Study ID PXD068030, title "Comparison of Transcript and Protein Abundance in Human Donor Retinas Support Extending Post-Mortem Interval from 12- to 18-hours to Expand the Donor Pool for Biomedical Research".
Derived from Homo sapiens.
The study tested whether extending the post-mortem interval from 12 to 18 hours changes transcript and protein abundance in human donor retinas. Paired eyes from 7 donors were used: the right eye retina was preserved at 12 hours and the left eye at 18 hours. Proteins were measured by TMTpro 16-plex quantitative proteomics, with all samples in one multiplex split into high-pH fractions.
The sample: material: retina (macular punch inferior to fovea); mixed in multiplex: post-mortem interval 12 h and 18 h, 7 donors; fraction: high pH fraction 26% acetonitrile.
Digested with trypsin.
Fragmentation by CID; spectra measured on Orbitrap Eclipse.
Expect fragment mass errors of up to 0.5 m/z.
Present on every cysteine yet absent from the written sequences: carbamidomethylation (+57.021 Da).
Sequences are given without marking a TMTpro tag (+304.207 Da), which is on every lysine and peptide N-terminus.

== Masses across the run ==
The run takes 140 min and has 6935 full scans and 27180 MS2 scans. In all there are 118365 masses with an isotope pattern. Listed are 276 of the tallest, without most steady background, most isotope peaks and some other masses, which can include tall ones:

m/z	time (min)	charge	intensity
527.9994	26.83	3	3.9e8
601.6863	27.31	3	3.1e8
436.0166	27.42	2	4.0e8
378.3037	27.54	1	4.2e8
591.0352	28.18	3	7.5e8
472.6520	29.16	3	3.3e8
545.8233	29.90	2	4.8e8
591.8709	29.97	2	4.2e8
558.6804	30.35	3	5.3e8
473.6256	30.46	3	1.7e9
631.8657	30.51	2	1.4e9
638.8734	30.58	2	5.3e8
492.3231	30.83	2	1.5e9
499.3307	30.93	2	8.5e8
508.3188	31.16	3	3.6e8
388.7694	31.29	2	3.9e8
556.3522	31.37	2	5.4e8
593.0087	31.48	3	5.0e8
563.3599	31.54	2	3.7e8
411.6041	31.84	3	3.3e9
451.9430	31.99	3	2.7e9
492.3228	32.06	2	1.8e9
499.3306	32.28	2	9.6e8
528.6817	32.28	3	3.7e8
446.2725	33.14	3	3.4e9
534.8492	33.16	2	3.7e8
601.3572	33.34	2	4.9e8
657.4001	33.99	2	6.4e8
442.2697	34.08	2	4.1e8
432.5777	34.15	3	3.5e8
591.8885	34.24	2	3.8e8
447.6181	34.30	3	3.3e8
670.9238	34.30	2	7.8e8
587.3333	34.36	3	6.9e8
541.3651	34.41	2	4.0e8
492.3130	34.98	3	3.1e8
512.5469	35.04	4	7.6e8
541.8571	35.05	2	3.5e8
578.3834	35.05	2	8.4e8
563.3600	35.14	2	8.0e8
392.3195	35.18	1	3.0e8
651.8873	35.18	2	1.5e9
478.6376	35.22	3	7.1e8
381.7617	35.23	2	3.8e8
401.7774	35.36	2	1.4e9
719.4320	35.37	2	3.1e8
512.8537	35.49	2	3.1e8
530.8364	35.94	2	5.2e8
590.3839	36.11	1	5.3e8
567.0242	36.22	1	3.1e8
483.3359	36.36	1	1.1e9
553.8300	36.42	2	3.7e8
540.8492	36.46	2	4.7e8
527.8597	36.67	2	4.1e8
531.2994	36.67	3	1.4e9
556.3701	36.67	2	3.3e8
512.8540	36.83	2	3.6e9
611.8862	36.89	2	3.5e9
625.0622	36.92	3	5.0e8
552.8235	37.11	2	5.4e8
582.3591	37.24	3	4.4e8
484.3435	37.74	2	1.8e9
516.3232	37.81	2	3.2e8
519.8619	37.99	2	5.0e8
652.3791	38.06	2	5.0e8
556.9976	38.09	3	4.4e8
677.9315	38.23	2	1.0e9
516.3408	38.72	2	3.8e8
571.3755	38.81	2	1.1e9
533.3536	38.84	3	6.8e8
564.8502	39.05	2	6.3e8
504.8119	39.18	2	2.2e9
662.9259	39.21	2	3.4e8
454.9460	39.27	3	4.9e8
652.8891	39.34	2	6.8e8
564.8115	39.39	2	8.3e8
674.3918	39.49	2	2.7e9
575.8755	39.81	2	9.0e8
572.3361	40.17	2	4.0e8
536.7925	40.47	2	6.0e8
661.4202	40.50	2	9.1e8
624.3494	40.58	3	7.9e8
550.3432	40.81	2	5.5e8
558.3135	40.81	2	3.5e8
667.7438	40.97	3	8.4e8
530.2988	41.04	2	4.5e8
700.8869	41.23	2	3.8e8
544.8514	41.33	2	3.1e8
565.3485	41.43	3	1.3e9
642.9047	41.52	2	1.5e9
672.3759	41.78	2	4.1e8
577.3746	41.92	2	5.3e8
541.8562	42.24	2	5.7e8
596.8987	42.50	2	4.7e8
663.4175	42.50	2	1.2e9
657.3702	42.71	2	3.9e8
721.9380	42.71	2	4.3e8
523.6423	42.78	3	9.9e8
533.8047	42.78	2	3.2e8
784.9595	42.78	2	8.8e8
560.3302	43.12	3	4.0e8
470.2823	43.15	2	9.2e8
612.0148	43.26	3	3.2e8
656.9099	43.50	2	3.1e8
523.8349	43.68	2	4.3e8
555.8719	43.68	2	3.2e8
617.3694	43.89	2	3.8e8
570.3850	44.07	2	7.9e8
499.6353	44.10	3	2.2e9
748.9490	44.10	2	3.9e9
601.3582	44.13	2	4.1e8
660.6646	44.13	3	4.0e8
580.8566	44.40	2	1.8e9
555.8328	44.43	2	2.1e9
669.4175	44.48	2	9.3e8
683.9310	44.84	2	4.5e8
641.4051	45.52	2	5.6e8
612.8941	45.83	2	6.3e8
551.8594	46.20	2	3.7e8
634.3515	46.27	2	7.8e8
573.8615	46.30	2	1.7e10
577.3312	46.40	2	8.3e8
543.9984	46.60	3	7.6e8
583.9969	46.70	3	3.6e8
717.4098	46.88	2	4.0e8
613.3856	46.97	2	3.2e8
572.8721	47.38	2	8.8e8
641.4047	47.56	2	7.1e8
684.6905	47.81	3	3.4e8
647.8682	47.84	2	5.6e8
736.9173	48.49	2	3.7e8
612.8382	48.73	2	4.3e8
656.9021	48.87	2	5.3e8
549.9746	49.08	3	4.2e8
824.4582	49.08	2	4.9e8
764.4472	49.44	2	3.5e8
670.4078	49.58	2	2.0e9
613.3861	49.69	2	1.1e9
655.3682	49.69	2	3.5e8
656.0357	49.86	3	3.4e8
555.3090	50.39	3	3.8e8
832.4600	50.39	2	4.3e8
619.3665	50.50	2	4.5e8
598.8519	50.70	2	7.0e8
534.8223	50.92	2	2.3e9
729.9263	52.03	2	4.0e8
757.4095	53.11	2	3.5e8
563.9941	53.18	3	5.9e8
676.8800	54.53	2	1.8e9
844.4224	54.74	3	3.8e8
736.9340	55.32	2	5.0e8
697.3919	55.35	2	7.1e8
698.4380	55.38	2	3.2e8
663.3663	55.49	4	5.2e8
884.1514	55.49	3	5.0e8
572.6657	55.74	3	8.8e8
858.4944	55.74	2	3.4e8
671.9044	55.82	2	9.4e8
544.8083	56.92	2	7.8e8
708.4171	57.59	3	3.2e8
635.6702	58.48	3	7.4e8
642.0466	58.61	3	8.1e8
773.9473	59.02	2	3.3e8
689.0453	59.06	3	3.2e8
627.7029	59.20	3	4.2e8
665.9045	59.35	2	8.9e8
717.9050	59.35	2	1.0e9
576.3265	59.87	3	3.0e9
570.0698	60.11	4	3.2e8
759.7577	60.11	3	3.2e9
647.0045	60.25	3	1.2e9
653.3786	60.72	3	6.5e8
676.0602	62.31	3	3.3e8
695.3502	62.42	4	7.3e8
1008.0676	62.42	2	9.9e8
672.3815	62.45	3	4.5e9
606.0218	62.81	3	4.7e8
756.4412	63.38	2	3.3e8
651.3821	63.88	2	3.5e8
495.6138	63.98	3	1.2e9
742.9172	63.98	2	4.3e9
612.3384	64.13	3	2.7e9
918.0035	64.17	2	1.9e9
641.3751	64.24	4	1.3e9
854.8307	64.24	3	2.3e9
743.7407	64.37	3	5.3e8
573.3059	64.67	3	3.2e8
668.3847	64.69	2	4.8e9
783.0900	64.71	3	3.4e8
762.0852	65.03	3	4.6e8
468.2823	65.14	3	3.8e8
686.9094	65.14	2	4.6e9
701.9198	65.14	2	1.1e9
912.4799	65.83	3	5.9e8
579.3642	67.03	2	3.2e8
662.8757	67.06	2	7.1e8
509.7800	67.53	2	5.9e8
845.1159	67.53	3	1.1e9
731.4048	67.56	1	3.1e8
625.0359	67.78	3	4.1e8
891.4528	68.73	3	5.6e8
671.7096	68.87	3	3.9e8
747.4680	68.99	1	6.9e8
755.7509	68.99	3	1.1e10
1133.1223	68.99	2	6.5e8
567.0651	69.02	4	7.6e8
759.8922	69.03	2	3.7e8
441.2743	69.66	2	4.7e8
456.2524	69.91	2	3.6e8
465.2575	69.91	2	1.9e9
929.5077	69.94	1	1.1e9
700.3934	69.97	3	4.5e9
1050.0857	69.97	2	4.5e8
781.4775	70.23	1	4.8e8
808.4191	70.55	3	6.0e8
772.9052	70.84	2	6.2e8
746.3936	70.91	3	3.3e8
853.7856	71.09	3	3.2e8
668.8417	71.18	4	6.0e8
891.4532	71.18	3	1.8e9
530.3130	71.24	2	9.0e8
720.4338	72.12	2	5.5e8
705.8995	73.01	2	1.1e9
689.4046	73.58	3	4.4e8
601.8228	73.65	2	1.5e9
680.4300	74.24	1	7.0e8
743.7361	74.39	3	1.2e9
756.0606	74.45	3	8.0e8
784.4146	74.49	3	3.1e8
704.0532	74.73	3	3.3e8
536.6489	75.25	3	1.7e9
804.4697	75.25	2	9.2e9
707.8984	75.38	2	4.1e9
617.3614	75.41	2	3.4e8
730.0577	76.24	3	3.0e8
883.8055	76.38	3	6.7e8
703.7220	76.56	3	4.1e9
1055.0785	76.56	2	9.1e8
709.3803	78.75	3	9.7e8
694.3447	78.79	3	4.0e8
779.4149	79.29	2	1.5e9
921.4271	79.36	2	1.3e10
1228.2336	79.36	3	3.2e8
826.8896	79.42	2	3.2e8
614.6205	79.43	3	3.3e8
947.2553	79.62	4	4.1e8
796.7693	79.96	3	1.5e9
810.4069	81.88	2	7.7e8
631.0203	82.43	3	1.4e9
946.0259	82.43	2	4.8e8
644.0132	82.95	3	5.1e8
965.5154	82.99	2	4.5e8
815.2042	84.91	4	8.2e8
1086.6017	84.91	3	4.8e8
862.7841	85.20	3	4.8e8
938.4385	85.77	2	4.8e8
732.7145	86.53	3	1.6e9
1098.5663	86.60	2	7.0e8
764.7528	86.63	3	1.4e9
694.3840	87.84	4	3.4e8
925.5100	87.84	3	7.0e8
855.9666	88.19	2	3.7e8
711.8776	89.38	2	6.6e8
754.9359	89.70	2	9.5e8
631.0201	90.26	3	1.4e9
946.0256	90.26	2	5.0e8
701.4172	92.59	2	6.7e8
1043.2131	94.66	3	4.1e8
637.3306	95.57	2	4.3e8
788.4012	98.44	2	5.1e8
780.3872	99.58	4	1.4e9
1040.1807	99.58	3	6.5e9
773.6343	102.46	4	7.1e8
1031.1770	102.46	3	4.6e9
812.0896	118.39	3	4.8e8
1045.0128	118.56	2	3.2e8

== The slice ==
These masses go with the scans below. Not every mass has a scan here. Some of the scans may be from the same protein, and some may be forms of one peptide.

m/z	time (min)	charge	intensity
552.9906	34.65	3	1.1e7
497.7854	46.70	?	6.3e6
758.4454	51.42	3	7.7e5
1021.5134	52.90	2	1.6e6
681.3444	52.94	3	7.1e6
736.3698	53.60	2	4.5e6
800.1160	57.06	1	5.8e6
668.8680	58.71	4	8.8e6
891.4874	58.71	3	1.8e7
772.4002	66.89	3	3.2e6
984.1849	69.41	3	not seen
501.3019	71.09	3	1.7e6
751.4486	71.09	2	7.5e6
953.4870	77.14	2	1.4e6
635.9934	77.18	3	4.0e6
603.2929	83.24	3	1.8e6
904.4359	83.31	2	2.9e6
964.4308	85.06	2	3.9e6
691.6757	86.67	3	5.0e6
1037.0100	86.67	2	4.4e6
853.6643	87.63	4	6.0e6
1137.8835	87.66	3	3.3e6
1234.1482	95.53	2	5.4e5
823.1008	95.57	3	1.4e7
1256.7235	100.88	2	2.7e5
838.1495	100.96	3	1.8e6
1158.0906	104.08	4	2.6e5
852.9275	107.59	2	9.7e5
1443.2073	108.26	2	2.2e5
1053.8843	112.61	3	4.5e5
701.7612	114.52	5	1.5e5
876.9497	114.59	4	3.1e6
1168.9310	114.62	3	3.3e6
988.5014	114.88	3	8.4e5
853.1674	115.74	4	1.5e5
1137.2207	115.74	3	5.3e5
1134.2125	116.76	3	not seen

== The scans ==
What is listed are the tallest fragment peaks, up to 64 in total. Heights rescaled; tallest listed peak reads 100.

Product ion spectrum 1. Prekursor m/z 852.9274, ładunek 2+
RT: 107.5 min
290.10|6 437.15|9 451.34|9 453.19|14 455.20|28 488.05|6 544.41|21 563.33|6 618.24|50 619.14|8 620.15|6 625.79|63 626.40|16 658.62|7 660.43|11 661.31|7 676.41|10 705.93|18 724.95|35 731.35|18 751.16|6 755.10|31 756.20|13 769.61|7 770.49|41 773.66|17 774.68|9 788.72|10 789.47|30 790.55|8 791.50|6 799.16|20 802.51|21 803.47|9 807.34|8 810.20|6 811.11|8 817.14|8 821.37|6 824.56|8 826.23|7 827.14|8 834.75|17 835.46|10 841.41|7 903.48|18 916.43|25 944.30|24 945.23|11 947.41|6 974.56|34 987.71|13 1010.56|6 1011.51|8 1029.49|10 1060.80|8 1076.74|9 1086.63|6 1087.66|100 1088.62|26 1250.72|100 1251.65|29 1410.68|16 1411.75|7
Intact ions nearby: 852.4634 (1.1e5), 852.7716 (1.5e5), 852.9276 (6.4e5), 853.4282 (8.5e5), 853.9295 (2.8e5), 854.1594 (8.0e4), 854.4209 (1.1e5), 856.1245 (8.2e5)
ID: EELLNALYCEF
Estimated probability: 99%
From: Transcription elongation factor SPT6 (SUPT6H, Q7KZ85)
What each peak is: 437.15 [y3-H2O+], 455.20 [y3+], 563.33 [b2+], 618.24 [y4+], 619.14 [y4+ isotope], 676.41 [b3+], 731.35 [y5+], 789.47 [b4+], 790.55 [b4+ isotope], 802.51 [y6+], 803.47 [y6+ isotope], 903.48 [b5+], 916.43 [y7+], 974.56 [b6+], 1011.51 [y8-H2O+], 1029.49 [y8+], 1087.66 [b7+], 1088.62 [b7+ isotope], 1250.72 [b8+], 1251.65 [b8+ isotope], 1410.68 [b9+], 1411.75 [b9+ isotope]

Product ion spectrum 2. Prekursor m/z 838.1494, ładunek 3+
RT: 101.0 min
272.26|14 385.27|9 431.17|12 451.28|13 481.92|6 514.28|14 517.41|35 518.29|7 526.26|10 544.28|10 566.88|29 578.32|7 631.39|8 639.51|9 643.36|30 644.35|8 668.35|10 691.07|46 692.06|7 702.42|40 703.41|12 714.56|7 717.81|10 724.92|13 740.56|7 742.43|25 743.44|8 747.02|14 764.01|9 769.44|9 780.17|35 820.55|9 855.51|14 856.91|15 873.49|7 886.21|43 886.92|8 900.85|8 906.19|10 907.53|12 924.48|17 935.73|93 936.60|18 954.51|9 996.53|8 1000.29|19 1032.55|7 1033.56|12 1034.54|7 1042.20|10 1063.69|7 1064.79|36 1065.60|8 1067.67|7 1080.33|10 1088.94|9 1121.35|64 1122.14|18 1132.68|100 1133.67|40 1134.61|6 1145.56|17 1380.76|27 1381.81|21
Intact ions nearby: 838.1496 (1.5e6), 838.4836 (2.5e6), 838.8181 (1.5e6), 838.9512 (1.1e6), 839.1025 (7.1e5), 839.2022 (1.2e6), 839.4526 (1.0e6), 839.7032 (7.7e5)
ID: NVLAPYAVPSELVLVEEIPR
Estimated probability: 99%
From: Malonate--CoA ligase ACSF3, mitochondrial (ACSF3, Q4G176)
What each peak is: 272.26 [y2+], 385.27 [y3+], 481.92 [b6++], 514.28 [y4+], 517.41 [b7++], 566.88 [b8++], 631.39 [b3+], 643.36 [y5+], 644.35 [y5+ isotope], 691.07 [y12++], 702.42 [b4+], 703.41 [b4+ isotope], 714.56 [b11-H2O++], 740.56 [y13++], 742.43 [y6+], 743.44 [y6+ isotope], 780.17 [b12++], 820.55 [b13-H2O++], 855.51 [y7+], 886.21 [b14++], 906.19 [y16++], 935.73 [b15++], 954.51 [y8+], 1000.29 [b16++], 1033.56 [b7+], 1034.54 [b7+ isotope], 1064.79 [b17++], 1067.67 [y9+], 1121.35 [b18++], 1132.68 [b8+], 1133.67 [b8+ isotope], 1380.76 [y12+], 1381.81 [y12+ isotope]

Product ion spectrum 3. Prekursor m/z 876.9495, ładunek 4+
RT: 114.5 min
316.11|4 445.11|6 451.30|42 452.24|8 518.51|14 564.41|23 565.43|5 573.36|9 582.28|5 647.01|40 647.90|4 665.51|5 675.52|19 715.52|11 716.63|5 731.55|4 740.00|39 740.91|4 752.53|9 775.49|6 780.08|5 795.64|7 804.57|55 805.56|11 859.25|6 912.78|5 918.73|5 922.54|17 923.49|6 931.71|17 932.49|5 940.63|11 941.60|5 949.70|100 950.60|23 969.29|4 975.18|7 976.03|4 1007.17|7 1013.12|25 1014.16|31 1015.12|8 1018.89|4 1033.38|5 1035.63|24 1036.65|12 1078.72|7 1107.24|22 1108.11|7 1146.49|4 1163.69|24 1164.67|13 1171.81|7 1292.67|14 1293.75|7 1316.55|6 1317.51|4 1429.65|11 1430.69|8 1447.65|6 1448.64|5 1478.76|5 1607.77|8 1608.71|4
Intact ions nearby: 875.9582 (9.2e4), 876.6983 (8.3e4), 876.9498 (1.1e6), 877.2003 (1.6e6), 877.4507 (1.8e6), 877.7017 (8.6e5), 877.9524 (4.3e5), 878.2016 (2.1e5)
ID: LLEDFLQEGEEPDEDDAYQVLSTLK
Estimated probability: 99%
From: Cohesin subunit SA-2 (STAG2, Q8N3U4)
What each peak is: 451.30 [y1+], 452.24 [y1+ isotope], 518.51 [b6++], 564.41 [y2+], 565.43 [y2+ isotope], 647.01 [b8++], 665.51 [y3+], 675.52 [b9++], 740.00 [b10++], 752.53 [y4+], 775.49 [b4+], 804.57 [b11++], 922.54 [b5+], 923.49 [b5+ isotope], 940.63 [y14-H2O++], 949.70 [y14++], 975.18 [b14++], 1014.16 [y15++], 1035.63 [b6+], 1036.65 [b6+ isotope], 1078.72 [y16++], 1107.24 [y17++], 1163.69 [b7+], 1164.67 [b7+ isotope], 1171.81 [y18++], 1292.67 [b8+], 1293.75 [b8+ isotope], 1478.76 [b10+], 1607.77 [b11+], 1608.71 [b11+ isotope]

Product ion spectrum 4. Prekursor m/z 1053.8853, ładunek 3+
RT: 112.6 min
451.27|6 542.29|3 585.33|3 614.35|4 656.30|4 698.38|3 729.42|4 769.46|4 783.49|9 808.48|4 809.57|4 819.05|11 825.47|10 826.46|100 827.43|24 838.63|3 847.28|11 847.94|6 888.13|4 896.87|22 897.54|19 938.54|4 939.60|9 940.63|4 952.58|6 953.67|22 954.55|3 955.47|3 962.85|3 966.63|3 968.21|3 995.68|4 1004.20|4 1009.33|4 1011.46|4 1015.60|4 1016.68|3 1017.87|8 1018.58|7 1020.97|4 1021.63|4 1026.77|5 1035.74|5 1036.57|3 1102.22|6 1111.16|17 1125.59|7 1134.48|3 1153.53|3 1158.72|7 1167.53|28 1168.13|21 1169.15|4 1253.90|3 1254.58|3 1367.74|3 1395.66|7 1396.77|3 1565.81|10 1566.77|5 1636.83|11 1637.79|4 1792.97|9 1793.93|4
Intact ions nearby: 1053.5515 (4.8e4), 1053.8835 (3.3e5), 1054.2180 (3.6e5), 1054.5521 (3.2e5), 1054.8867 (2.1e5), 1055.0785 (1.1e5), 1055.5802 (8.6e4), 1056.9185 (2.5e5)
ID: SACSLESNLEGLAGVLEADLPN(deam)YK
Estimated probability: 98%
From: Nuclear cap-binding protein subunit 1 (NCBP1, Q09161)
What each peak is: 451.27 [y1+], 614.35 [y2+], 729.42 [y3+], 783.49 [b12++], 808.48 [y4-H2O+], 819.05 [b13++], 826.46 [y4+], 827.43 [y4+ isotope], 847.28 [b14++], 888.13 [b15-H2O++], 896.87 [b15++], 938.54 [y15-H2O++], 939.60 [y5+], 940.63 [y5+ isotope], 952.58 [b6+], 953.67 [b16++], 1004.20 [y16++], 1102.22 [b19-H2O++], 1111.16 [b19++], 1125.59 [y7+], 1153.53 [b8+], 1158.72 [b20-H2O++], 1167.53 [b20++], 1254.58 [y8+], 1367.74 [y9+], 1395.66 [b10+], 1396.77 [b10+ isotope], 1565.81 [b12+], 1566.77 [b12+ isotope], 1636.83 [b13+], 1637.79 [b13+ isotope], 1792.97 [b15+], 1793.93 [b15+ isotope]

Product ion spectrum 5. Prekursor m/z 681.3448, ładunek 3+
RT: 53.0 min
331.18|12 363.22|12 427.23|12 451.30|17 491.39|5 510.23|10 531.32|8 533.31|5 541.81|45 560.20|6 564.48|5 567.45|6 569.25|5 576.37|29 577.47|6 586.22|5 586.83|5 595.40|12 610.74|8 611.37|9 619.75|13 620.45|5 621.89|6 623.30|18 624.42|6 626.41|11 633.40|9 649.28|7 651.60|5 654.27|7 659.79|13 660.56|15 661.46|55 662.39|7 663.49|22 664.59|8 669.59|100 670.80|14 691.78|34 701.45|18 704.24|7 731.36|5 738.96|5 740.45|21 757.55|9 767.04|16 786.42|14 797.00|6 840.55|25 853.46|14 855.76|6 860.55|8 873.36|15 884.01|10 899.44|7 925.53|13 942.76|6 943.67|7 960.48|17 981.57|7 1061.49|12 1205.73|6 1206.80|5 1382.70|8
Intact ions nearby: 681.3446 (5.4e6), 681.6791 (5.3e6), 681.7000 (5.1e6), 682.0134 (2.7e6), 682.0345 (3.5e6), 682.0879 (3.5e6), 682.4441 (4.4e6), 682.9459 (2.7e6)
ID: SAYGGLQTSSYLM(ox)STR
Estimated probability: 99%
From: Neurofilament light polypeptide (NEFL, P07196)
What each peak is: 363.22 [y3+], 427.23 [b6++], 510.23 [y4+], 531.32 [y9++], 541.81 [b8++], 576.37 [b9-H2O++], 595.40 [y10++], 619.75 [b10-H2O++], 623.30 [y5+], 624.42 [y5+ isotope], 626.41 [b3+], 701.45 [b11-H2O++], 740.45 [b5+], 767.04 [b12++], 786.42 [y6+], 840.55 [b13++], 853.46 [b6+], 873.36 [y7+], 884.01 [b14++], 925.53 [b15-H2O++], 960.48 [y8+], 981.57 [b7+], 1061.49 [y9+]

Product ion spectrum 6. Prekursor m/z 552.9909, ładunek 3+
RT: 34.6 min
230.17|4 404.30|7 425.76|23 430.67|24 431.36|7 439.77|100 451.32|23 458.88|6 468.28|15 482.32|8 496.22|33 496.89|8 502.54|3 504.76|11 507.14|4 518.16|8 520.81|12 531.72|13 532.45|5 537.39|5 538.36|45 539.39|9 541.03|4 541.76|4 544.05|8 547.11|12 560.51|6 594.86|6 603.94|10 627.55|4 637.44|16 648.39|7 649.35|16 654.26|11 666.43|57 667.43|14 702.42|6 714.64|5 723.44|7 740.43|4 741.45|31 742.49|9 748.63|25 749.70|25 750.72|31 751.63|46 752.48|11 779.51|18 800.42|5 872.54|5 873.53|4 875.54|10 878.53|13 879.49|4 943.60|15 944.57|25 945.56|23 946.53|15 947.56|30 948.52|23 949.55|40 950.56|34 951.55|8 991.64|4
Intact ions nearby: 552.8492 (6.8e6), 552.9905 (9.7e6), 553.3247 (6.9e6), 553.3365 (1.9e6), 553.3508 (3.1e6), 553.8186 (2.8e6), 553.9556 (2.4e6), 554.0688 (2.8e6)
ID: unassigned

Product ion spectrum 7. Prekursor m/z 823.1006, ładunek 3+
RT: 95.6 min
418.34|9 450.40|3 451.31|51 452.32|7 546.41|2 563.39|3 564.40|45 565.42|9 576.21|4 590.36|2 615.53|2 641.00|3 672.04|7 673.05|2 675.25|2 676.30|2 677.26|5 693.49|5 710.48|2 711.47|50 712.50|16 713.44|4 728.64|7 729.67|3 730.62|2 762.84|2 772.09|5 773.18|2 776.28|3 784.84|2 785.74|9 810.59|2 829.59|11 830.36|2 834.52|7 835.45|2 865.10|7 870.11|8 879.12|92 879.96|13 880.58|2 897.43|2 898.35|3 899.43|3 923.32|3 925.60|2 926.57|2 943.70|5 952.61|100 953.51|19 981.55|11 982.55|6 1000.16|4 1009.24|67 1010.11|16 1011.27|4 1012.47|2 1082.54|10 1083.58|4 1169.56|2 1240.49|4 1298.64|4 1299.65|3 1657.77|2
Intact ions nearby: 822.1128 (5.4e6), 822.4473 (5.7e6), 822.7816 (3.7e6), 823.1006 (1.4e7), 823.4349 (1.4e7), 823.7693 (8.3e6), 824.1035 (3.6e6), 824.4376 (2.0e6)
ID: LN(deam)GPFFTSEDEDVFLK
Estimated probability: 95%
From: Rod cGMP-specific 3',5'-cyclic phosphodiesterase subunit beta (PDE6B, P35913)
What each peak is: 418.34 [b1+], 451.31 [y1+], 452.32 [y1+ isotope], 546.41 [y2-H2O+], 564.40 [y2+], 565.42 [y2+ isotope], 590.36 [b3+], 711.47 [y3+], 712.50 [y3+ isotope], 762.84 [b11-H2O++], 772.09 [b11++], 810.59 [y4+], 829.59 [b12++], 834.52 [b5+], 835.45 [b5+ isotope], 879.12 [b13++], 925.60 [y5+], 952.61 [b14++], 981.55 [b6+], 982.55 [b6+ isotope], 1000.16 [b15-H2O++], 1009.24 [b15++], 1082.54 [b7+], 1083.58 [b7+ isotope], 1657.77 [b12+]

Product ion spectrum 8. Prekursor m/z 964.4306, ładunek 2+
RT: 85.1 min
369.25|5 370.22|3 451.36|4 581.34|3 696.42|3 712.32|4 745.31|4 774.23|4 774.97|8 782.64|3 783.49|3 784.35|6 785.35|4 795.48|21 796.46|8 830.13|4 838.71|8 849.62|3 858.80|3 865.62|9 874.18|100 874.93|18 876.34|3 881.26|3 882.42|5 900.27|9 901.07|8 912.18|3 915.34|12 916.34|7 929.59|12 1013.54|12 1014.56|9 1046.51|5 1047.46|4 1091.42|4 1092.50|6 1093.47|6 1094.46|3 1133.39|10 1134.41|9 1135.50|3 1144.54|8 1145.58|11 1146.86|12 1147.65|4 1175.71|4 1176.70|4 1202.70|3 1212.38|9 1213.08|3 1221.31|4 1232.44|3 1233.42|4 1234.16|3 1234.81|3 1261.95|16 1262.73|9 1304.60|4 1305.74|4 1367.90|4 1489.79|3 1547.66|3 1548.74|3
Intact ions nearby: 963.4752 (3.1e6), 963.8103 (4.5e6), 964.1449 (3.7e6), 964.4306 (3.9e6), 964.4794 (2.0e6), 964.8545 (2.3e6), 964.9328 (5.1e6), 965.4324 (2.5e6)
ID: LDYVSMMCNEQAY
Estimated probability: 90%
From: NADH dehydrogenase [ubiquinone] iron-sulfur protein 2, mitochondrial (NDUFS2, O75306)
What each peak is: 696.42 [b3+], 784.35 [y6+], 785.35 [y6+ isotope], 795.48 [b4+], 796.46 [b4+ isotope], 882.42 [b5+], 915.34 [y7+], 916.34 [y7+ isotope], 1013.54 [b6+], 1014.56 [b6+ isotope], 1046.51 [y8+], 1047.46 [y8+ isotope], 1133.39 [y9+], 1144.54 [b7+], 1232.44 [y10+], 1304.60 [b8+], 1305.74 [b8+ isotope], 1547.66 [b10+]

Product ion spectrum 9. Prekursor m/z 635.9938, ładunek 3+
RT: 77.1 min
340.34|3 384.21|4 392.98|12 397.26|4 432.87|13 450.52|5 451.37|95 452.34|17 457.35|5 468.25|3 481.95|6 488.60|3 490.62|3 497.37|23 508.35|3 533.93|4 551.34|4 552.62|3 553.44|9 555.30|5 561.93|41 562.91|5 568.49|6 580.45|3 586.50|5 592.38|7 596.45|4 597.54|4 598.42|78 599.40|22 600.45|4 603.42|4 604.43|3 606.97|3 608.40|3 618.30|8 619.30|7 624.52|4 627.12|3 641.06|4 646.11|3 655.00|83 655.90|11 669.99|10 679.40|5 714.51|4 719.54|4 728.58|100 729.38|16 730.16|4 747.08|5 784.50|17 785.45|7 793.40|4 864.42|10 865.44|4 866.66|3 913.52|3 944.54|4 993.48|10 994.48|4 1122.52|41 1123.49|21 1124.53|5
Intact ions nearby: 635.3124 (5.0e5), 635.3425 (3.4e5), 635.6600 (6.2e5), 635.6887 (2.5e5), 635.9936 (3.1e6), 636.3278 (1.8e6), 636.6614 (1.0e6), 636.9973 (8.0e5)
ID: N(deam)MQNAEEWFK
Estimated probability: 90%
From: Neurofilament light polypeptide (NEFL, P07196)
What each peak is: 392.98 [y3++], 432.87 [b5++], 451.37 [y1+], 452.34 [y1+ isotope], 497.37 [b6++], 551.34 [b2+], 561.93 [b7++], 580.45 [y2-H2O+], 598.42 [y2+], 599.40 [y2+ isotope], 655.00 [b8++], 679.40 [b3+], 728.58 [b9++], 784.50 [y3+], 785.45 [y3+ isotope], 793.40 [b4+], 864.42 [b5+], 865.44 [b5+ isotope], 913.52 [y4+], 993.48 [b6+], 994.48 [b6+ isotope], 1122.52 [b7+], 1123.49 [b7+ isotope]

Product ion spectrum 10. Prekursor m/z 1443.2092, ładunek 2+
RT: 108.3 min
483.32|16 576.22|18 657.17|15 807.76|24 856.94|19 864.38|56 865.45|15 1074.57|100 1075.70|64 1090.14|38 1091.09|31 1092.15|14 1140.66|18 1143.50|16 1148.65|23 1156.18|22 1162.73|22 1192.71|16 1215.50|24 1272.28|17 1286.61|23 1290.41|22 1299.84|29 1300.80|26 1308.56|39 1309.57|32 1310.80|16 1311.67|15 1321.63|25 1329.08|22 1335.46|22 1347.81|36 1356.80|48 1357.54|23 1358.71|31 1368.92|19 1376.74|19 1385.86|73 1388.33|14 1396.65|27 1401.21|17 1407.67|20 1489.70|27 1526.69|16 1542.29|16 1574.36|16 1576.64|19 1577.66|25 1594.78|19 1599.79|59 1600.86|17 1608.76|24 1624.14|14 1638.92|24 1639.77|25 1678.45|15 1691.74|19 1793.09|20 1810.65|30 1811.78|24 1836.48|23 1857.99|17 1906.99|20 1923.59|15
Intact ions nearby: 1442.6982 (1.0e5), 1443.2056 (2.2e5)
ID: SLACQPISFSGFGAEDDDLGGLGLGP at M+1
Estimated probability: 80%
Other possibilities: SLACQ(deam)PISFSGFGAEDDDLGGLGLGP (10%)
From: DNA polymerase delta subunit 2 (POLD2, P49005)
What each peak is under the best match: 576.22 [b3+], 864.38 [b5+], 865.45 [b5+ isotope], 1074.57 [b7+], 1075.70 [b7+ isotope], 1143.50 [b8-H2O+], 1308.56 [b9+], 1309.57 [b9+ isotope], 1489.70 [y16+], 1576.64 [y17+], 1599.79 [b12+], 1600.86 [b12+ isotope], 1810.65 [y19+], 1811.78 [y19+ isotope]

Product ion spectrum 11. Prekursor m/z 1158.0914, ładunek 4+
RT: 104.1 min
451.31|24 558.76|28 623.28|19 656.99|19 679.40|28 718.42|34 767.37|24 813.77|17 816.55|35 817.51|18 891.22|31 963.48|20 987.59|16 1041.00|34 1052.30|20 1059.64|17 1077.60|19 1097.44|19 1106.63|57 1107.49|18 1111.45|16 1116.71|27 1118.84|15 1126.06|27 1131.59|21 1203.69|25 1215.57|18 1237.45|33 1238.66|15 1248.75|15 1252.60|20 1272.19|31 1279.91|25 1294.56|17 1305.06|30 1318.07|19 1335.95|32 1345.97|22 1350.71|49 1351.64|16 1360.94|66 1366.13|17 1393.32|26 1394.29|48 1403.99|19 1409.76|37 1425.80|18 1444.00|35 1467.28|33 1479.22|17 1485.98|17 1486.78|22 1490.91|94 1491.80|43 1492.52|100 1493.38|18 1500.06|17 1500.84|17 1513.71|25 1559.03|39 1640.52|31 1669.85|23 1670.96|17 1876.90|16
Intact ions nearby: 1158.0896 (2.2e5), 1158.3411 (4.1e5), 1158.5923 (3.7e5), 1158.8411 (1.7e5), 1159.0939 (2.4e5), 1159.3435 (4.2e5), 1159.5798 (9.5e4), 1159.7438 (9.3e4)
ID: VSNISADDMLYTETDLEESMDKIETINFHEVK
Estimated probability: 99%
From: Cleavage and polyadenylation specificity factor subunit 3 (CPSF3, Q9UKF6)
What each peak is: 451.31 [y1+], 679.40 [y3+], 718.42 [b4+], 816.55 [y4+], 817.51 [y4+ isotope], 891.22 [y17+++], 963.48 [y5+], 1041.00 [y12++], 1059.64 [y6-H2O+], 1077.60 [y6+], 1106.63 [b8+ or y13++], 1131.59 [y23+++], 1335.95 [y17++], 1350.71 [b10+], 1351.64 [b10+ isotope], 1360.94 [b30+++], 1393.32 [y18++], 1409.76 [y31+++], 1444.00 [y19++], 1513.71 [b11+], 1559.03 [y21++], 1640.52 [y22++], 1669.85 [b24++]

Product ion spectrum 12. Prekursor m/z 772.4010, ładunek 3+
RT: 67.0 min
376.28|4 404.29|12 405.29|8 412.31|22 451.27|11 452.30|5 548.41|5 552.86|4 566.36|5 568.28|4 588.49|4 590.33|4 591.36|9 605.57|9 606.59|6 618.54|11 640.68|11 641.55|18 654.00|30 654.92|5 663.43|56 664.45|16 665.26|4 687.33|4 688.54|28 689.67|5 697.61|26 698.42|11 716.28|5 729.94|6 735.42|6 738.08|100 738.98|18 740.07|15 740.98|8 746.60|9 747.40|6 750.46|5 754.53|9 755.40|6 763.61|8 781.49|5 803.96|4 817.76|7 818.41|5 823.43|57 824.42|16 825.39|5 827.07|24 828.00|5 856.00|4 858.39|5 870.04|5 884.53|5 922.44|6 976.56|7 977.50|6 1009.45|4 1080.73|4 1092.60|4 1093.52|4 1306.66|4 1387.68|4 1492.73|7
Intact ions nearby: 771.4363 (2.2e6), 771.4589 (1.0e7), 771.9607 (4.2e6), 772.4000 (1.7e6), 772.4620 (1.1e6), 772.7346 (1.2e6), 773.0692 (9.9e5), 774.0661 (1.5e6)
ID: GLIQEMSGDASVCPDK
Estimated probability: 99%
From: Semaphorin-4D (SEMA4D, Q92854)
What each peak is: 412.31 [y4++], 451.27 [y1+], 548.41 [y2-H2O+], 566.36 [y2+], 588.49 [b3+], 618.54 [b9++], 654.00 [b10++], 663.43 [y3+], 664.45 [y3+ isotope], 688.54 [b11-H2O++ or a4+], 697.61 [b11++], 716.28 [b4+], 738.08 [b12-H2O++], 823.43 [y4+], 824.42 [y4+ isotope], 827.07 [b13++], 922.44 [y5+], 976.56 [b6+], 1009.45 [y6+], 1080.73 [y7+], 1306.66 [b10+], 1492.73 [b12+]

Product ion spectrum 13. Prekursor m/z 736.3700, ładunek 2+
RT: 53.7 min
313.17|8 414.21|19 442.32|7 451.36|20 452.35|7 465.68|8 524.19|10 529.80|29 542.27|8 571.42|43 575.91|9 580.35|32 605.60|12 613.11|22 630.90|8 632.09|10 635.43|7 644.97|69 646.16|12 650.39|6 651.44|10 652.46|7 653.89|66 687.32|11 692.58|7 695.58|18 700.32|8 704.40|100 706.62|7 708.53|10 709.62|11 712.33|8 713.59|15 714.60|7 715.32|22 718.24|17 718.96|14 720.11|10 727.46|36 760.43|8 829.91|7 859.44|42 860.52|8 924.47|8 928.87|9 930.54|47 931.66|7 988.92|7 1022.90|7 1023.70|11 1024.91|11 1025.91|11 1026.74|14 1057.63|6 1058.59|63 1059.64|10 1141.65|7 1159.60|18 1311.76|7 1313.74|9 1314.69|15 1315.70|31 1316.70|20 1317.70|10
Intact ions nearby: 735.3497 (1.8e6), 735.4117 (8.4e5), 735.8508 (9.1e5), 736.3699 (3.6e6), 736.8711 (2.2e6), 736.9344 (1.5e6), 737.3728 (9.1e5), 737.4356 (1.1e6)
ID: HGFNVAQTM(ox)F
Estimated probability: 99%
From: Rod cGMP-specific 3',5'-cyclic phosphodiesterase subunit beta (PDE6B, P35913)
What each peak is: 313.17 [y2+], 414.21 [y3+], 442.32 [b1+], 524.19 [y4-H2O+], 529.80 [b7++], 542.27 [y4+], 580.35 [b8++], 613.11 [y5+], 653.89 [b9++], 712.33 [y6+], 727.46 [parent-H2O++], 760.43 [b4+], 859.44 [b5+], 860.52 [b5+ isotope], 930.54 [b6+], 931.66 [b6+ isotope], 1058.59 [b7+], 1059.64 [b7+ isotope], 1141.65 [b8-H2O+], 1159.60 [b8+]

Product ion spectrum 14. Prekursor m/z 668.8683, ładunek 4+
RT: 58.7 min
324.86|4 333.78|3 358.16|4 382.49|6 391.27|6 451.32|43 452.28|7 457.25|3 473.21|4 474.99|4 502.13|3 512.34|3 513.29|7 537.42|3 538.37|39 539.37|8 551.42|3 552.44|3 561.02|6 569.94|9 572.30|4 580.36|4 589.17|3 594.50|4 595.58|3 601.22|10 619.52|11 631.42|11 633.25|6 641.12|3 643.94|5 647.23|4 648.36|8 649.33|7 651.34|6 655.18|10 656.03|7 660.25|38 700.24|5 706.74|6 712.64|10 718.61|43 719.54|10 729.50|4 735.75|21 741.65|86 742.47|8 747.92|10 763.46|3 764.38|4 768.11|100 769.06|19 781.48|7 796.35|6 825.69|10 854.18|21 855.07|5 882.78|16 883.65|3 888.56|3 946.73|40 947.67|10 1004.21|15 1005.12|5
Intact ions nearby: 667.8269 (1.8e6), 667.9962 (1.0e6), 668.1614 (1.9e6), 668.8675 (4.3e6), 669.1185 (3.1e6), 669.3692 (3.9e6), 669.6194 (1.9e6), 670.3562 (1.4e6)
ID: SLGNVIHPDVVVN(deam)GGQDQSK
Estimated probability: 85%
From: Isoleucine--tRNA ligase, mitochondrial (IARS2, Q9NSE4)
What each peak is: 451.32 [y1+], 452.28 [y1+ isotope], 538.37 [y2+], 539.37 [y2+ isotope], 569.94 [y8++], 619.52 [b9++ or y9++], 718.61 [y11++ or b11++], 763.46 [y4-H2O+], 768.11 [b12++], 781.48 [y4+], 825.69 [b13++], 854.18 [b14++], 882.78 [b15++], 888.56 [b6+], 946.73 [b16++], 1004.21 [b17++]

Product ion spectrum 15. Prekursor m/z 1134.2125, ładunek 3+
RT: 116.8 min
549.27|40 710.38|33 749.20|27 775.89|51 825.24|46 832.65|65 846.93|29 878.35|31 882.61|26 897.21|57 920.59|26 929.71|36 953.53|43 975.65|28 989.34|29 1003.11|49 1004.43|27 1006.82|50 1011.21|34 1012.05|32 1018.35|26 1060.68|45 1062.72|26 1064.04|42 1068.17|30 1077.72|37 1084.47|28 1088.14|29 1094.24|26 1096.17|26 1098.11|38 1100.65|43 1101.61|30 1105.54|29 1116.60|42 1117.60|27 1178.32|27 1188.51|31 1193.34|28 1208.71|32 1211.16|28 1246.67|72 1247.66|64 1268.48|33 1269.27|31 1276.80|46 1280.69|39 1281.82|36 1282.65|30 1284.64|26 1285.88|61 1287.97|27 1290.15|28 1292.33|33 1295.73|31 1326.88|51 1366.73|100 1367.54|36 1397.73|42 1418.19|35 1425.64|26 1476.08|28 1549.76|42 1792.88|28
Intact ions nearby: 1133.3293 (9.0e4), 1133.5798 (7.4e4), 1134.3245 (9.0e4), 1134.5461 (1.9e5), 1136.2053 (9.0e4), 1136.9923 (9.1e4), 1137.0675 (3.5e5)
ID: DLCQVEESTALLELVQDM(ox)QESINMER
Estimated probability: 90%
From: Rod cGMP-specific 3',5'-cyclic phosphodiesterase subunit beta (PDE6B, P35913)
What each peak is: 549.27 [y4+], 749.20 [y6+], 878.35 [y7+], 897.21 [b13++], 920.59 [b5+], 953.53 [b14++], 1003.11 [b15++], 1018.35 [y17++], 1268.48 [y10+], 1326.88 [b20++], 1366.73 [b9+], 1367.54 [b9+ isotope], 1425.64 [y24-H2O++], 1792.88 [b13+]

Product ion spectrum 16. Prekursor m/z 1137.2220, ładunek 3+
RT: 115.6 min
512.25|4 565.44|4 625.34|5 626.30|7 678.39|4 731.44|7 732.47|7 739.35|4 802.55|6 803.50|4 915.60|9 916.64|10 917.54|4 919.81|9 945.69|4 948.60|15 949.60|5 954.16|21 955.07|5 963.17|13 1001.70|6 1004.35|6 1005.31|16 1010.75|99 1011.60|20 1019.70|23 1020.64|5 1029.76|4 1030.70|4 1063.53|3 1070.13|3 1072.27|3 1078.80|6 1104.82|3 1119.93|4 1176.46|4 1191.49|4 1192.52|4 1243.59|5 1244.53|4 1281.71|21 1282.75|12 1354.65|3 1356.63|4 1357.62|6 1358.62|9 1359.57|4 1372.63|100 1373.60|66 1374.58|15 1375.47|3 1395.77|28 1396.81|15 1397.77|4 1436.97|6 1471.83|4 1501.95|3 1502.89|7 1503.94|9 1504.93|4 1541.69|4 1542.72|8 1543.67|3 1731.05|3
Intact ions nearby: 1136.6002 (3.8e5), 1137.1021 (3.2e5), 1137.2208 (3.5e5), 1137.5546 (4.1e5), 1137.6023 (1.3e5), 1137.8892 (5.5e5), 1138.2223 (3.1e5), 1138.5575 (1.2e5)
ID: FLLGNVADFNPETDSIPVNDM(ox)YVIDQY
Estimated probability: 85%
From: Isoleucine--tRNA ligase, mitochondrial (IARS2, Q9NSE4)
What each peak is: 565.44 [b2+], 678.39 [b3+], 919.81 [b14++], 948.60 [b6+], 949.60 [b6+ isotope], 954.16 [b15-H2O++], 963.17 [b15++], 1001.70 [b7-H2O+], 1010.75 [b16-H2O++], 1019.70 [b7+ or b16++], 1176.46 [y9+], 1281.71 [b9+], 1282.75 [b9+ isotope], 1354.65 [y11-H2O+], 1372.63 [y11+], 1373.60 [y11+ isotope], 1395.77 [b10+], 1396.81 [b10+ isotope], 1436.97 [b23++]

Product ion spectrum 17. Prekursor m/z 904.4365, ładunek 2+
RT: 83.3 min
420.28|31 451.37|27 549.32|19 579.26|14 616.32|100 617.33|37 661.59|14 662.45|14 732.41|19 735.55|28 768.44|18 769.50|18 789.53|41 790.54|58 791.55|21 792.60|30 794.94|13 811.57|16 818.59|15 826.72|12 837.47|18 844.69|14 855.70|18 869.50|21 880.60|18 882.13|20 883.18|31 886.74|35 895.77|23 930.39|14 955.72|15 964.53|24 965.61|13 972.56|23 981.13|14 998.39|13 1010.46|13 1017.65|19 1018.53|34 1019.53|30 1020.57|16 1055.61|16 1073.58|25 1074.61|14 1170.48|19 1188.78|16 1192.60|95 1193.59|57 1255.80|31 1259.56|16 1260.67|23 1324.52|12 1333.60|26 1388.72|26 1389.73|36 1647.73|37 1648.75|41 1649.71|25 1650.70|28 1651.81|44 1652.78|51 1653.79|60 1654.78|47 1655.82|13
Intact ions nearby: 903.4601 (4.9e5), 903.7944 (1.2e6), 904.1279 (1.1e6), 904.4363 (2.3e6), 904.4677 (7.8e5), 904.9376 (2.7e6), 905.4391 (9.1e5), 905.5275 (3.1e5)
ID: DEWTQLDMFYR
Estimated probability: 98%
From: L-aminoadipate-semialdehyde dehydrogenase-phosphopantetheinyl transferase (AASDHPPT, Q9NRN7)
What each peak is: 420.28 [b1+], 549.32 [b2+], 616.32 [y4+], 617.33 [y4+ isotope], 735.55 [b3+], 895.77 [parent-H2O++], 964.53 [b5+], 965.61 [b5+ isotope], 972.56 [y7+], 1073.58 [y8+], 1074.61 [y8+ isotope], 1192.60 [b7+], 1193.59 [b7+ isotope], 1259.56 [y9+], 1388.72 [y10+]

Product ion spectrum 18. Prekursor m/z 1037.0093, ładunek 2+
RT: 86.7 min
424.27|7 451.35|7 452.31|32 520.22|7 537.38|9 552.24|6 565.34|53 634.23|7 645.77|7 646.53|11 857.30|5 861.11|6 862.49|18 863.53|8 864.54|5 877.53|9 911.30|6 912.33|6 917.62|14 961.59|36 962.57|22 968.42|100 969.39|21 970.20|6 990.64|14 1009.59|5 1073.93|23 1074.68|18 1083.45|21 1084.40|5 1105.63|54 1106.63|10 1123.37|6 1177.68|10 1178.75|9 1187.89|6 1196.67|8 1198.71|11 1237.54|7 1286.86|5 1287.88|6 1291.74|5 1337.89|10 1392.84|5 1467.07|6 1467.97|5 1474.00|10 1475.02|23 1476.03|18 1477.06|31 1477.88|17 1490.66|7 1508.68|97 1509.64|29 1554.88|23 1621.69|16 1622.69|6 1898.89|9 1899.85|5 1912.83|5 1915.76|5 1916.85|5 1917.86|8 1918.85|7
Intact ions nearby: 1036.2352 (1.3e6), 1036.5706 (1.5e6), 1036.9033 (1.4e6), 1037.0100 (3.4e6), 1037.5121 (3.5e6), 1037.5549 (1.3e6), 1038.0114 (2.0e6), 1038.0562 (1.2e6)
ID: FIPGSALN(deam)GMVEMMDR
Estimated probability: 99%
From: Isoleucine--tRNA ligase, mitochondrial (IARS2, Q9NSE4)
What each peak is: 424.27 [a1+], 452.31 [b1+], 537.38 [a2+], 552.24 [y4+], 565.34 [b2+], 634.23 [y11++], 877.53 [b6+], 911.30 [y7+], 968.42 [y8+], 969.39 [y8+ isotope], 990.64 [b7+], 1083.45 [y9+], 1084.40 [y9+ isotope], 1105.63 [b8+], 1106.63 [b8+ isotope], 1196.67 [y10+], 1392.84 [b11+], 1490.66 [y14-H2O+], 1508.68 [y14+], 1509.64 [y14+ isotope], 1621.69 [y15+], 1622.69 [y15+ isotope], 1898.89 [b15+], 1899.85 [b15+ isotope]

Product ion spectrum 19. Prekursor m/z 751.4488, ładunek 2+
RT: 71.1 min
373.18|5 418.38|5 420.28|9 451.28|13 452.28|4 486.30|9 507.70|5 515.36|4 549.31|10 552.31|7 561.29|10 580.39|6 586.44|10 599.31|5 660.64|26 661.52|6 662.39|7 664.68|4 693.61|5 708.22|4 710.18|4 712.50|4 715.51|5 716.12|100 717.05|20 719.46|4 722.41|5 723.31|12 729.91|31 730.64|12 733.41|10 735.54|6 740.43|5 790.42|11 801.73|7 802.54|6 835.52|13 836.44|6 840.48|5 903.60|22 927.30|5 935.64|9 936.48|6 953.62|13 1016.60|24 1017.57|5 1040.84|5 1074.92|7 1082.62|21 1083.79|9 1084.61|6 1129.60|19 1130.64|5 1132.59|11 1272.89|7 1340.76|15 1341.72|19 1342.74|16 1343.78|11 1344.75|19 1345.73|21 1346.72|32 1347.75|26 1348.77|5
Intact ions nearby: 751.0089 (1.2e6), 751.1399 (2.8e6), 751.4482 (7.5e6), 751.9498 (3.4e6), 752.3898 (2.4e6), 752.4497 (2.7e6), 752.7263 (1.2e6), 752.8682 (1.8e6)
ID: DEIQLILPTR
Estimated probability: 99%
From: Rod cGMP-specific 3',5'-cyclic phosphodiesterase subunit beta (PDE6B, P35913)
What each peak is: 373.18 [y3+], 420.28 [b1+], 486.30 [y4+], 549.31 [b2+], 599.31 [y5+], 662.39 [b3+], 712.50 [y6+], 790.42 [b4+], 840.48 [y7+], 903.60 [b5+], 935.64 [y8-H2O+], 936.48 [y8-H2O+ isotope], 953.62 [y8+], 1016.60 [b6+], 1017.57 [b6+ isotope], 1082.62 [y9+], 1083.79 [y9+ isotope], 1129.60 [b7+], 1130.64 [b7+ isotope]

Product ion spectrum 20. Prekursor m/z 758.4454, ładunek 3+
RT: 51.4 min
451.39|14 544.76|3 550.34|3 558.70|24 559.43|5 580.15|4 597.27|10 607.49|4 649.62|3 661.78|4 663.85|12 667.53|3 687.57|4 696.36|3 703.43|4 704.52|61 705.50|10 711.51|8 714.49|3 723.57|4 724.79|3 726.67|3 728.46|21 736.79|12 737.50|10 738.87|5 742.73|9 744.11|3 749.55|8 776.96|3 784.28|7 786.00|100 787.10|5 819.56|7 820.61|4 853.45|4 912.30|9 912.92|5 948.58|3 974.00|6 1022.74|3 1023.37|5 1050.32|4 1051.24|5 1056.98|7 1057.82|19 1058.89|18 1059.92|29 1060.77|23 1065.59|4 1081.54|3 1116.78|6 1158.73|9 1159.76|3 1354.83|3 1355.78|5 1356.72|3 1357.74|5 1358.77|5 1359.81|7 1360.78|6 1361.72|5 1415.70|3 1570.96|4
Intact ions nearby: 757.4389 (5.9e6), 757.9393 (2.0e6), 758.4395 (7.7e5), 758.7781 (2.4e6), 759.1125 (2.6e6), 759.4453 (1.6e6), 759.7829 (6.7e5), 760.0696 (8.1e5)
ID: KNVMEDPFPRK
Estimated probability: 50%
From: Cilium assembly protein DZIP1 (DZIP1, Q86YF9), if the peptide is right
What each peak is: 451.39 [y1+], 597.27 [y7++ or b5-H2O++], 607.49 [y2+], 663.85 [b6++], 687.57 [y3-NH3+], 704.52 [y3+], 705.50 [y3+ isotope], 737.50 [b1+], 912.30 [b10++], 948.58 [y5+]

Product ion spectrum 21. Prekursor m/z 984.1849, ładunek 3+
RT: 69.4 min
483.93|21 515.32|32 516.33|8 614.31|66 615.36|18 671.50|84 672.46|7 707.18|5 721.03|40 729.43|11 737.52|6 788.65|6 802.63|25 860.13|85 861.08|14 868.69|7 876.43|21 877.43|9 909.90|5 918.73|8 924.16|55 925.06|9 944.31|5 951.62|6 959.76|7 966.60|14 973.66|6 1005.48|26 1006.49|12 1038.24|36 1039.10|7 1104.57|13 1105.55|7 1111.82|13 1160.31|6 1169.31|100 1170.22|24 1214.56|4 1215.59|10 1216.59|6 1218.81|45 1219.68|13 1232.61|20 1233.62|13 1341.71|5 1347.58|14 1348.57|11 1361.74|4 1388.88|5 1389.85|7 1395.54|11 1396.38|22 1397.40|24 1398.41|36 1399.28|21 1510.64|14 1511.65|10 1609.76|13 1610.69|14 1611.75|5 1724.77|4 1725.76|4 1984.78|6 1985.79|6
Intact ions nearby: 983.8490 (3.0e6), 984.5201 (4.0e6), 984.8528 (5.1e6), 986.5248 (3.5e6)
ID: KTQPYDVYDQVEFDVPVGSR
Estimated probability: 99%
From: NADH dehydrogenase [ubiquinone] iron-sulfur protein 2, mitochondrial (NDUFS2, O75306)
What each peak is: 483.93 [b3++], 515.32 [y5+], 516.33 [y5+ isotope], 614.31 [y6+], 615.36 [y6+ isotope], 671.50 [b6++], 721.03 [b7++], 729.43 [y7+], 737.52 [b1+], 802.63 [b8++], 860.13 [b9++], 876.43 [y8+], 877.43 [y8+ isotope], 924.16 [b10++], 944.31 [y16++], 966.60 [b3+], 973.66 [b11++], 1005.48 [y9+], 1006.49 [y9+ isotope], 1038.24 [b12++], 1104.57 [y10+], 1105.55 [y10+ isotope], 1111.82 [b13++], 1160.31 [b14-H2O++], 1169.31 [b14++], 1214.56 [y11-H2O+], 1215.59 [y11-NH3+], 1216.59 [y11-NH3+ isotope], 1218.81 [b15++], 1232.61 [y11+], 1233.62 [y11+ isotope], 1341.71 [b6+], 1347.58 [y12+], 1348.57 [y12+ isotope], 1388.88 [b19++], 1510.64 [y13+], 1511.65 [y13+ isotope], 1609.76 [y14+], 1610.69 [y14+ isotope], 1724.77 [y15+], 1725.76 [y15+ isotope], 1984.78 [y17+], 1985.79 [y17+ isotope]

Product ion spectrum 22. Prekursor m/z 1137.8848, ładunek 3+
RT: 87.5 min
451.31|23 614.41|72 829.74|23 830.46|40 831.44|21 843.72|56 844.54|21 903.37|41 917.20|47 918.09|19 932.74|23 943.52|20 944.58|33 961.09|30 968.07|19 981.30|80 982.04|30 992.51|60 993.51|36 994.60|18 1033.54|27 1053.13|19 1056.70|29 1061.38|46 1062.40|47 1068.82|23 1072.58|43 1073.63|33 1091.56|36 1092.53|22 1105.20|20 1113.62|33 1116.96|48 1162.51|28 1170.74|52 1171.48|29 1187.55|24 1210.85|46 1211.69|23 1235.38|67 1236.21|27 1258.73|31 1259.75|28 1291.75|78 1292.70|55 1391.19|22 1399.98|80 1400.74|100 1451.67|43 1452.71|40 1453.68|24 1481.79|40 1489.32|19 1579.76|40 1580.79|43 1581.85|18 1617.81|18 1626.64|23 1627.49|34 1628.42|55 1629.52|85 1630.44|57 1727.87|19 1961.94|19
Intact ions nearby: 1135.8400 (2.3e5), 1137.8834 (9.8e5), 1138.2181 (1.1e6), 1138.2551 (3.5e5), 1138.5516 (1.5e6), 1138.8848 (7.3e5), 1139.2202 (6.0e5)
ID: MVNVEDVAECPHFSSFADELTDYK
Estimated probability: 99%
From: Rod cGMP-specific 3',5'-cyclic phosphodiesterase subunit beta (PDE6B, P35913)
What each peak is: 451.31 [y1+], 614.41 [y2+], 830.46 [y4+], 831.44 [y4+ isotope], 843.72 [b12++], 917.20 [b13++], 932.74 [y13++], 943.52 [y5+], 981.30 [y14++], 992.51 [b6+], 993.51 [b6+ isotope], 1061.38 [y15++], 1068.82 [b16-H2O++ or b16-NH3++], 1072.58 [y6+], 1073.63 [y6+ isotope], 1091.56 [b7+], 1092.53 [b7+ isotope], 1162.51 [b8+ or b18-NH3++], 1170.74 [b18++], 1187.55 [y7+], 1210.85 [y18++], 1235.38 [b19++], 1258.73 [y8+], 1259.75 [y8+ isotope], 1291.75 [b20++ or b9+], 1399.98 [b22++], 1451.67 [b10+], 1452.71 [b10+ isotope], 1579.76 [y11+], 1580.79 [y11+ isotope]

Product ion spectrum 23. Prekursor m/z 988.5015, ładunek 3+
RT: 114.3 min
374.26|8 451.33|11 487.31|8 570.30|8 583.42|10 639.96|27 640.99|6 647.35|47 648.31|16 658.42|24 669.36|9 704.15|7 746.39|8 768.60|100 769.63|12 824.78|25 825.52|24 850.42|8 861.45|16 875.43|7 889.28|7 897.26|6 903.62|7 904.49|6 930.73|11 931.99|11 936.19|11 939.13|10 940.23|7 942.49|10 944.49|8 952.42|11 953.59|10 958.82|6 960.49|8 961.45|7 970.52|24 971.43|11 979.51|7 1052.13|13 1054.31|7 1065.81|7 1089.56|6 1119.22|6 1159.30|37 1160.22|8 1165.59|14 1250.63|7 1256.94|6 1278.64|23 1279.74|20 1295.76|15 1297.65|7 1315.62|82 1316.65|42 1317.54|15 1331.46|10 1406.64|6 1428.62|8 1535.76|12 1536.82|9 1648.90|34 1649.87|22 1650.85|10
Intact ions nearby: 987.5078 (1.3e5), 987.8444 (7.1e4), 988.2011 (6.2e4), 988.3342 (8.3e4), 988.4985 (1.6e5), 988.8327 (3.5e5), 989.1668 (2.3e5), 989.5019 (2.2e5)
ID: VDLSMEWIQELPEDLDVCIAQR
Estimated probability: 99%
From: Exocyst complex component 8 (EXOC8, Q8IYI6)
What each peak is: 374.26 [y3+], 487.31 [y4+], 583.42 [b7++], 639.96 [b8++], 647.35 [y5+], 648.31 [y5+ isotope], 658.42 [y11++], 746.39 [y6+], 768.60 [b10++], 824.78 [b11++], 850.42 [b5+], 861.45 [y7+], 979.51 [b6+], 1052.13 [b15++], 1089.56 [y9+], 1159.30 [b17++], 1165.59 [b7+], 1250.63 [a8+], 1278.64 [b8+], 1279.74 [b8+ isotope], 1295.76 [b19++], 1297.65 [y11-H2O+], 1315.62 [y11+], 1316.65 [y11+ isotope], 1331.46 [b20++], 1406.64 [b9+], 1428.62 [y12+], 1535.76 [b10+], 1536.82 [b10+ isotope], 1648.90 [b11+], 1649.87 [b11+ isotope]

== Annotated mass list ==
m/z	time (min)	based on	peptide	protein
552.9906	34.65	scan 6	not assigned	-
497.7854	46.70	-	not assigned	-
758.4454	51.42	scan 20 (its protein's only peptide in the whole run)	KNVMEDPFPRK (uncertain)	DZIP1, if the peptide is right (rests on one peptide)
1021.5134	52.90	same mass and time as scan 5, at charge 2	SAYGGLQTSSYLM(ox)STR	NEFL
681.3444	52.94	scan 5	SAYGGLQTSSYLM(ox)STR	NEFL
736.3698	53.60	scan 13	HGFNVAQTM(ox)F	PDE6B
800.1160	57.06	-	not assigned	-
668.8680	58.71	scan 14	SLGNVIHPDVVVN(deam)GGQDQSK	IARS2
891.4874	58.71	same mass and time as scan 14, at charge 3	SLGNVIHPDVVVN(deam)GGQDQSK	IARS2
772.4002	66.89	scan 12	GLIQEMSGDASVCPDK	SEMA4D
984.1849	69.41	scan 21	KTQPYDVYDQVEFDVPVGSR	NDUFS2
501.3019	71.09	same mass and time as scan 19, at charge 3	DEIQLILPTR	PDE6B
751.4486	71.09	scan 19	DEIQLILPTR	PDE6B
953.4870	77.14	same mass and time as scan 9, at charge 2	N(deam)MQNAEEWFK	NEFL
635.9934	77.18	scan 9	N(deam)MQNAEEWFK	NEFL
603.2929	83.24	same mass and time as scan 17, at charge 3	DEWTQLDMFYR	AASDHPPT
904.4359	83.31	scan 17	DEWTQLDMFYR	AASDHPPT
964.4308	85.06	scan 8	LDYVSMMCNEQAY	NDUFS2
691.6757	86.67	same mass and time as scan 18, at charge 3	FIPGSALN(deam)GMVEMMDR	IARS2
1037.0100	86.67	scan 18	FIPGSALN(deam)GMVEMMDR	IARS2
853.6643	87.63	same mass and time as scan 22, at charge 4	MVNVEDVAECPHFSSFADELTDYK	PDE6B
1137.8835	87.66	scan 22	MVNVEDVAECPHFSSFADELTDYK	PDE6B
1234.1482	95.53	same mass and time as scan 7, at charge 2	LN(deam)GPFFTSEDEDVFLK	PDE6B
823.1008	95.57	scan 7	LN(deam)GPFFTSEDEDVFLK	PDE6B
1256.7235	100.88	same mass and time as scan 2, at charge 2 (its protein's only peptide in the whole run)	NVLAPYAVPSELVLVEEIPR	ACSF3 (rests on one peptide)
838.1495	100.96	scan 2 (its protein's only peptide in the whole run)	NVLAPYAVPSELVLVEEIPR	ACSF3 (rests on one peptide)
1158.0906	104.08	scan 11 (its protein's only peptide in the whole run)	VSNISADDMLYTETDLEESMDKIETINFHEVK	CPSF3 (rests on one peptide)
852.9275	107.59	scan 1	EELLNALYCEF	SUPT6H
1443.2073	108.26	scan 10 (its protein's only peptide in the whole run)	SLACQPISFSGFGAEDDDLGGLGLGP at M+1 (uncertain)	POLD2 (rests on one peptide)
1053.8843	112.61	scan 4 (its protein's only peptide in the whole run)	SACSLESNLEGLAGVLEADLPN(deam)YK	NCBP1 (rests on one peptide)
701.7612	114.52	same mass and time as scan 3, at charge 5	LLEDFLQEGEEPDEDDAYQVLSTLK	STAG2
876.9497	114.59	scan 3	LLEDFLQEGEEPDEDDAYQVLSTLK	STAG2
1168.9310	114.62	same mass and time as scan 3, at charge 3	LLEDFLQEGEEPDEDDAYQVLSTLK	STAG2
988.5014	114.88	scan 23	VDLSMEWIQELPEDLDVCIAQR	EXOC8
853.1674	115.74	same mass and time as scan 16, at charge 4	FLLGNVADFNPETDSIPVNDM(ox)YVIDQY	IARS2
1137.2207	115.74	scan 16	FLLGNVADFNPETDSIPVNDM(ox)YVIDQY	IARS2
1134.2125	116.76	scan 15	DLCQVEESTALLELVQDM(ox)QESINMER	PDE6B

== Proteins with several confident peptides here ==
- Scans 5 and 9: 2 peptides of Neurofilament light polypeptide (NEFL, P07196). These scans cover residues 272-281 and 422-437 of its 543 residues.
- Scans 7, 13, 15, 19 and 22: 5 peptides of Rod cGMP-specific 3',5'-cyclic phosphodiesterase subunit beta (PDE6B, P35913). These scans cover residues 49-74, 148-171, 196-211, 461-470 and 561-570 of its 854 residues.
- Scans 8 and 21: 2 peptides of NADH dehydrogenase [ubiquinone] iron-sulfur protein 2, mitochondrial (NDUFS2, O75306). These scans cover residues 139-151 and 304-323 of its 463 residues.
- Scans 14, 16 and 18: 3 peptides of Isoleucine--tRNA ligase, mitochondrial (IARS2, Q9NSE4). These scans cover residues 501-516, 668-687 and 732-758 of its 1012 residues.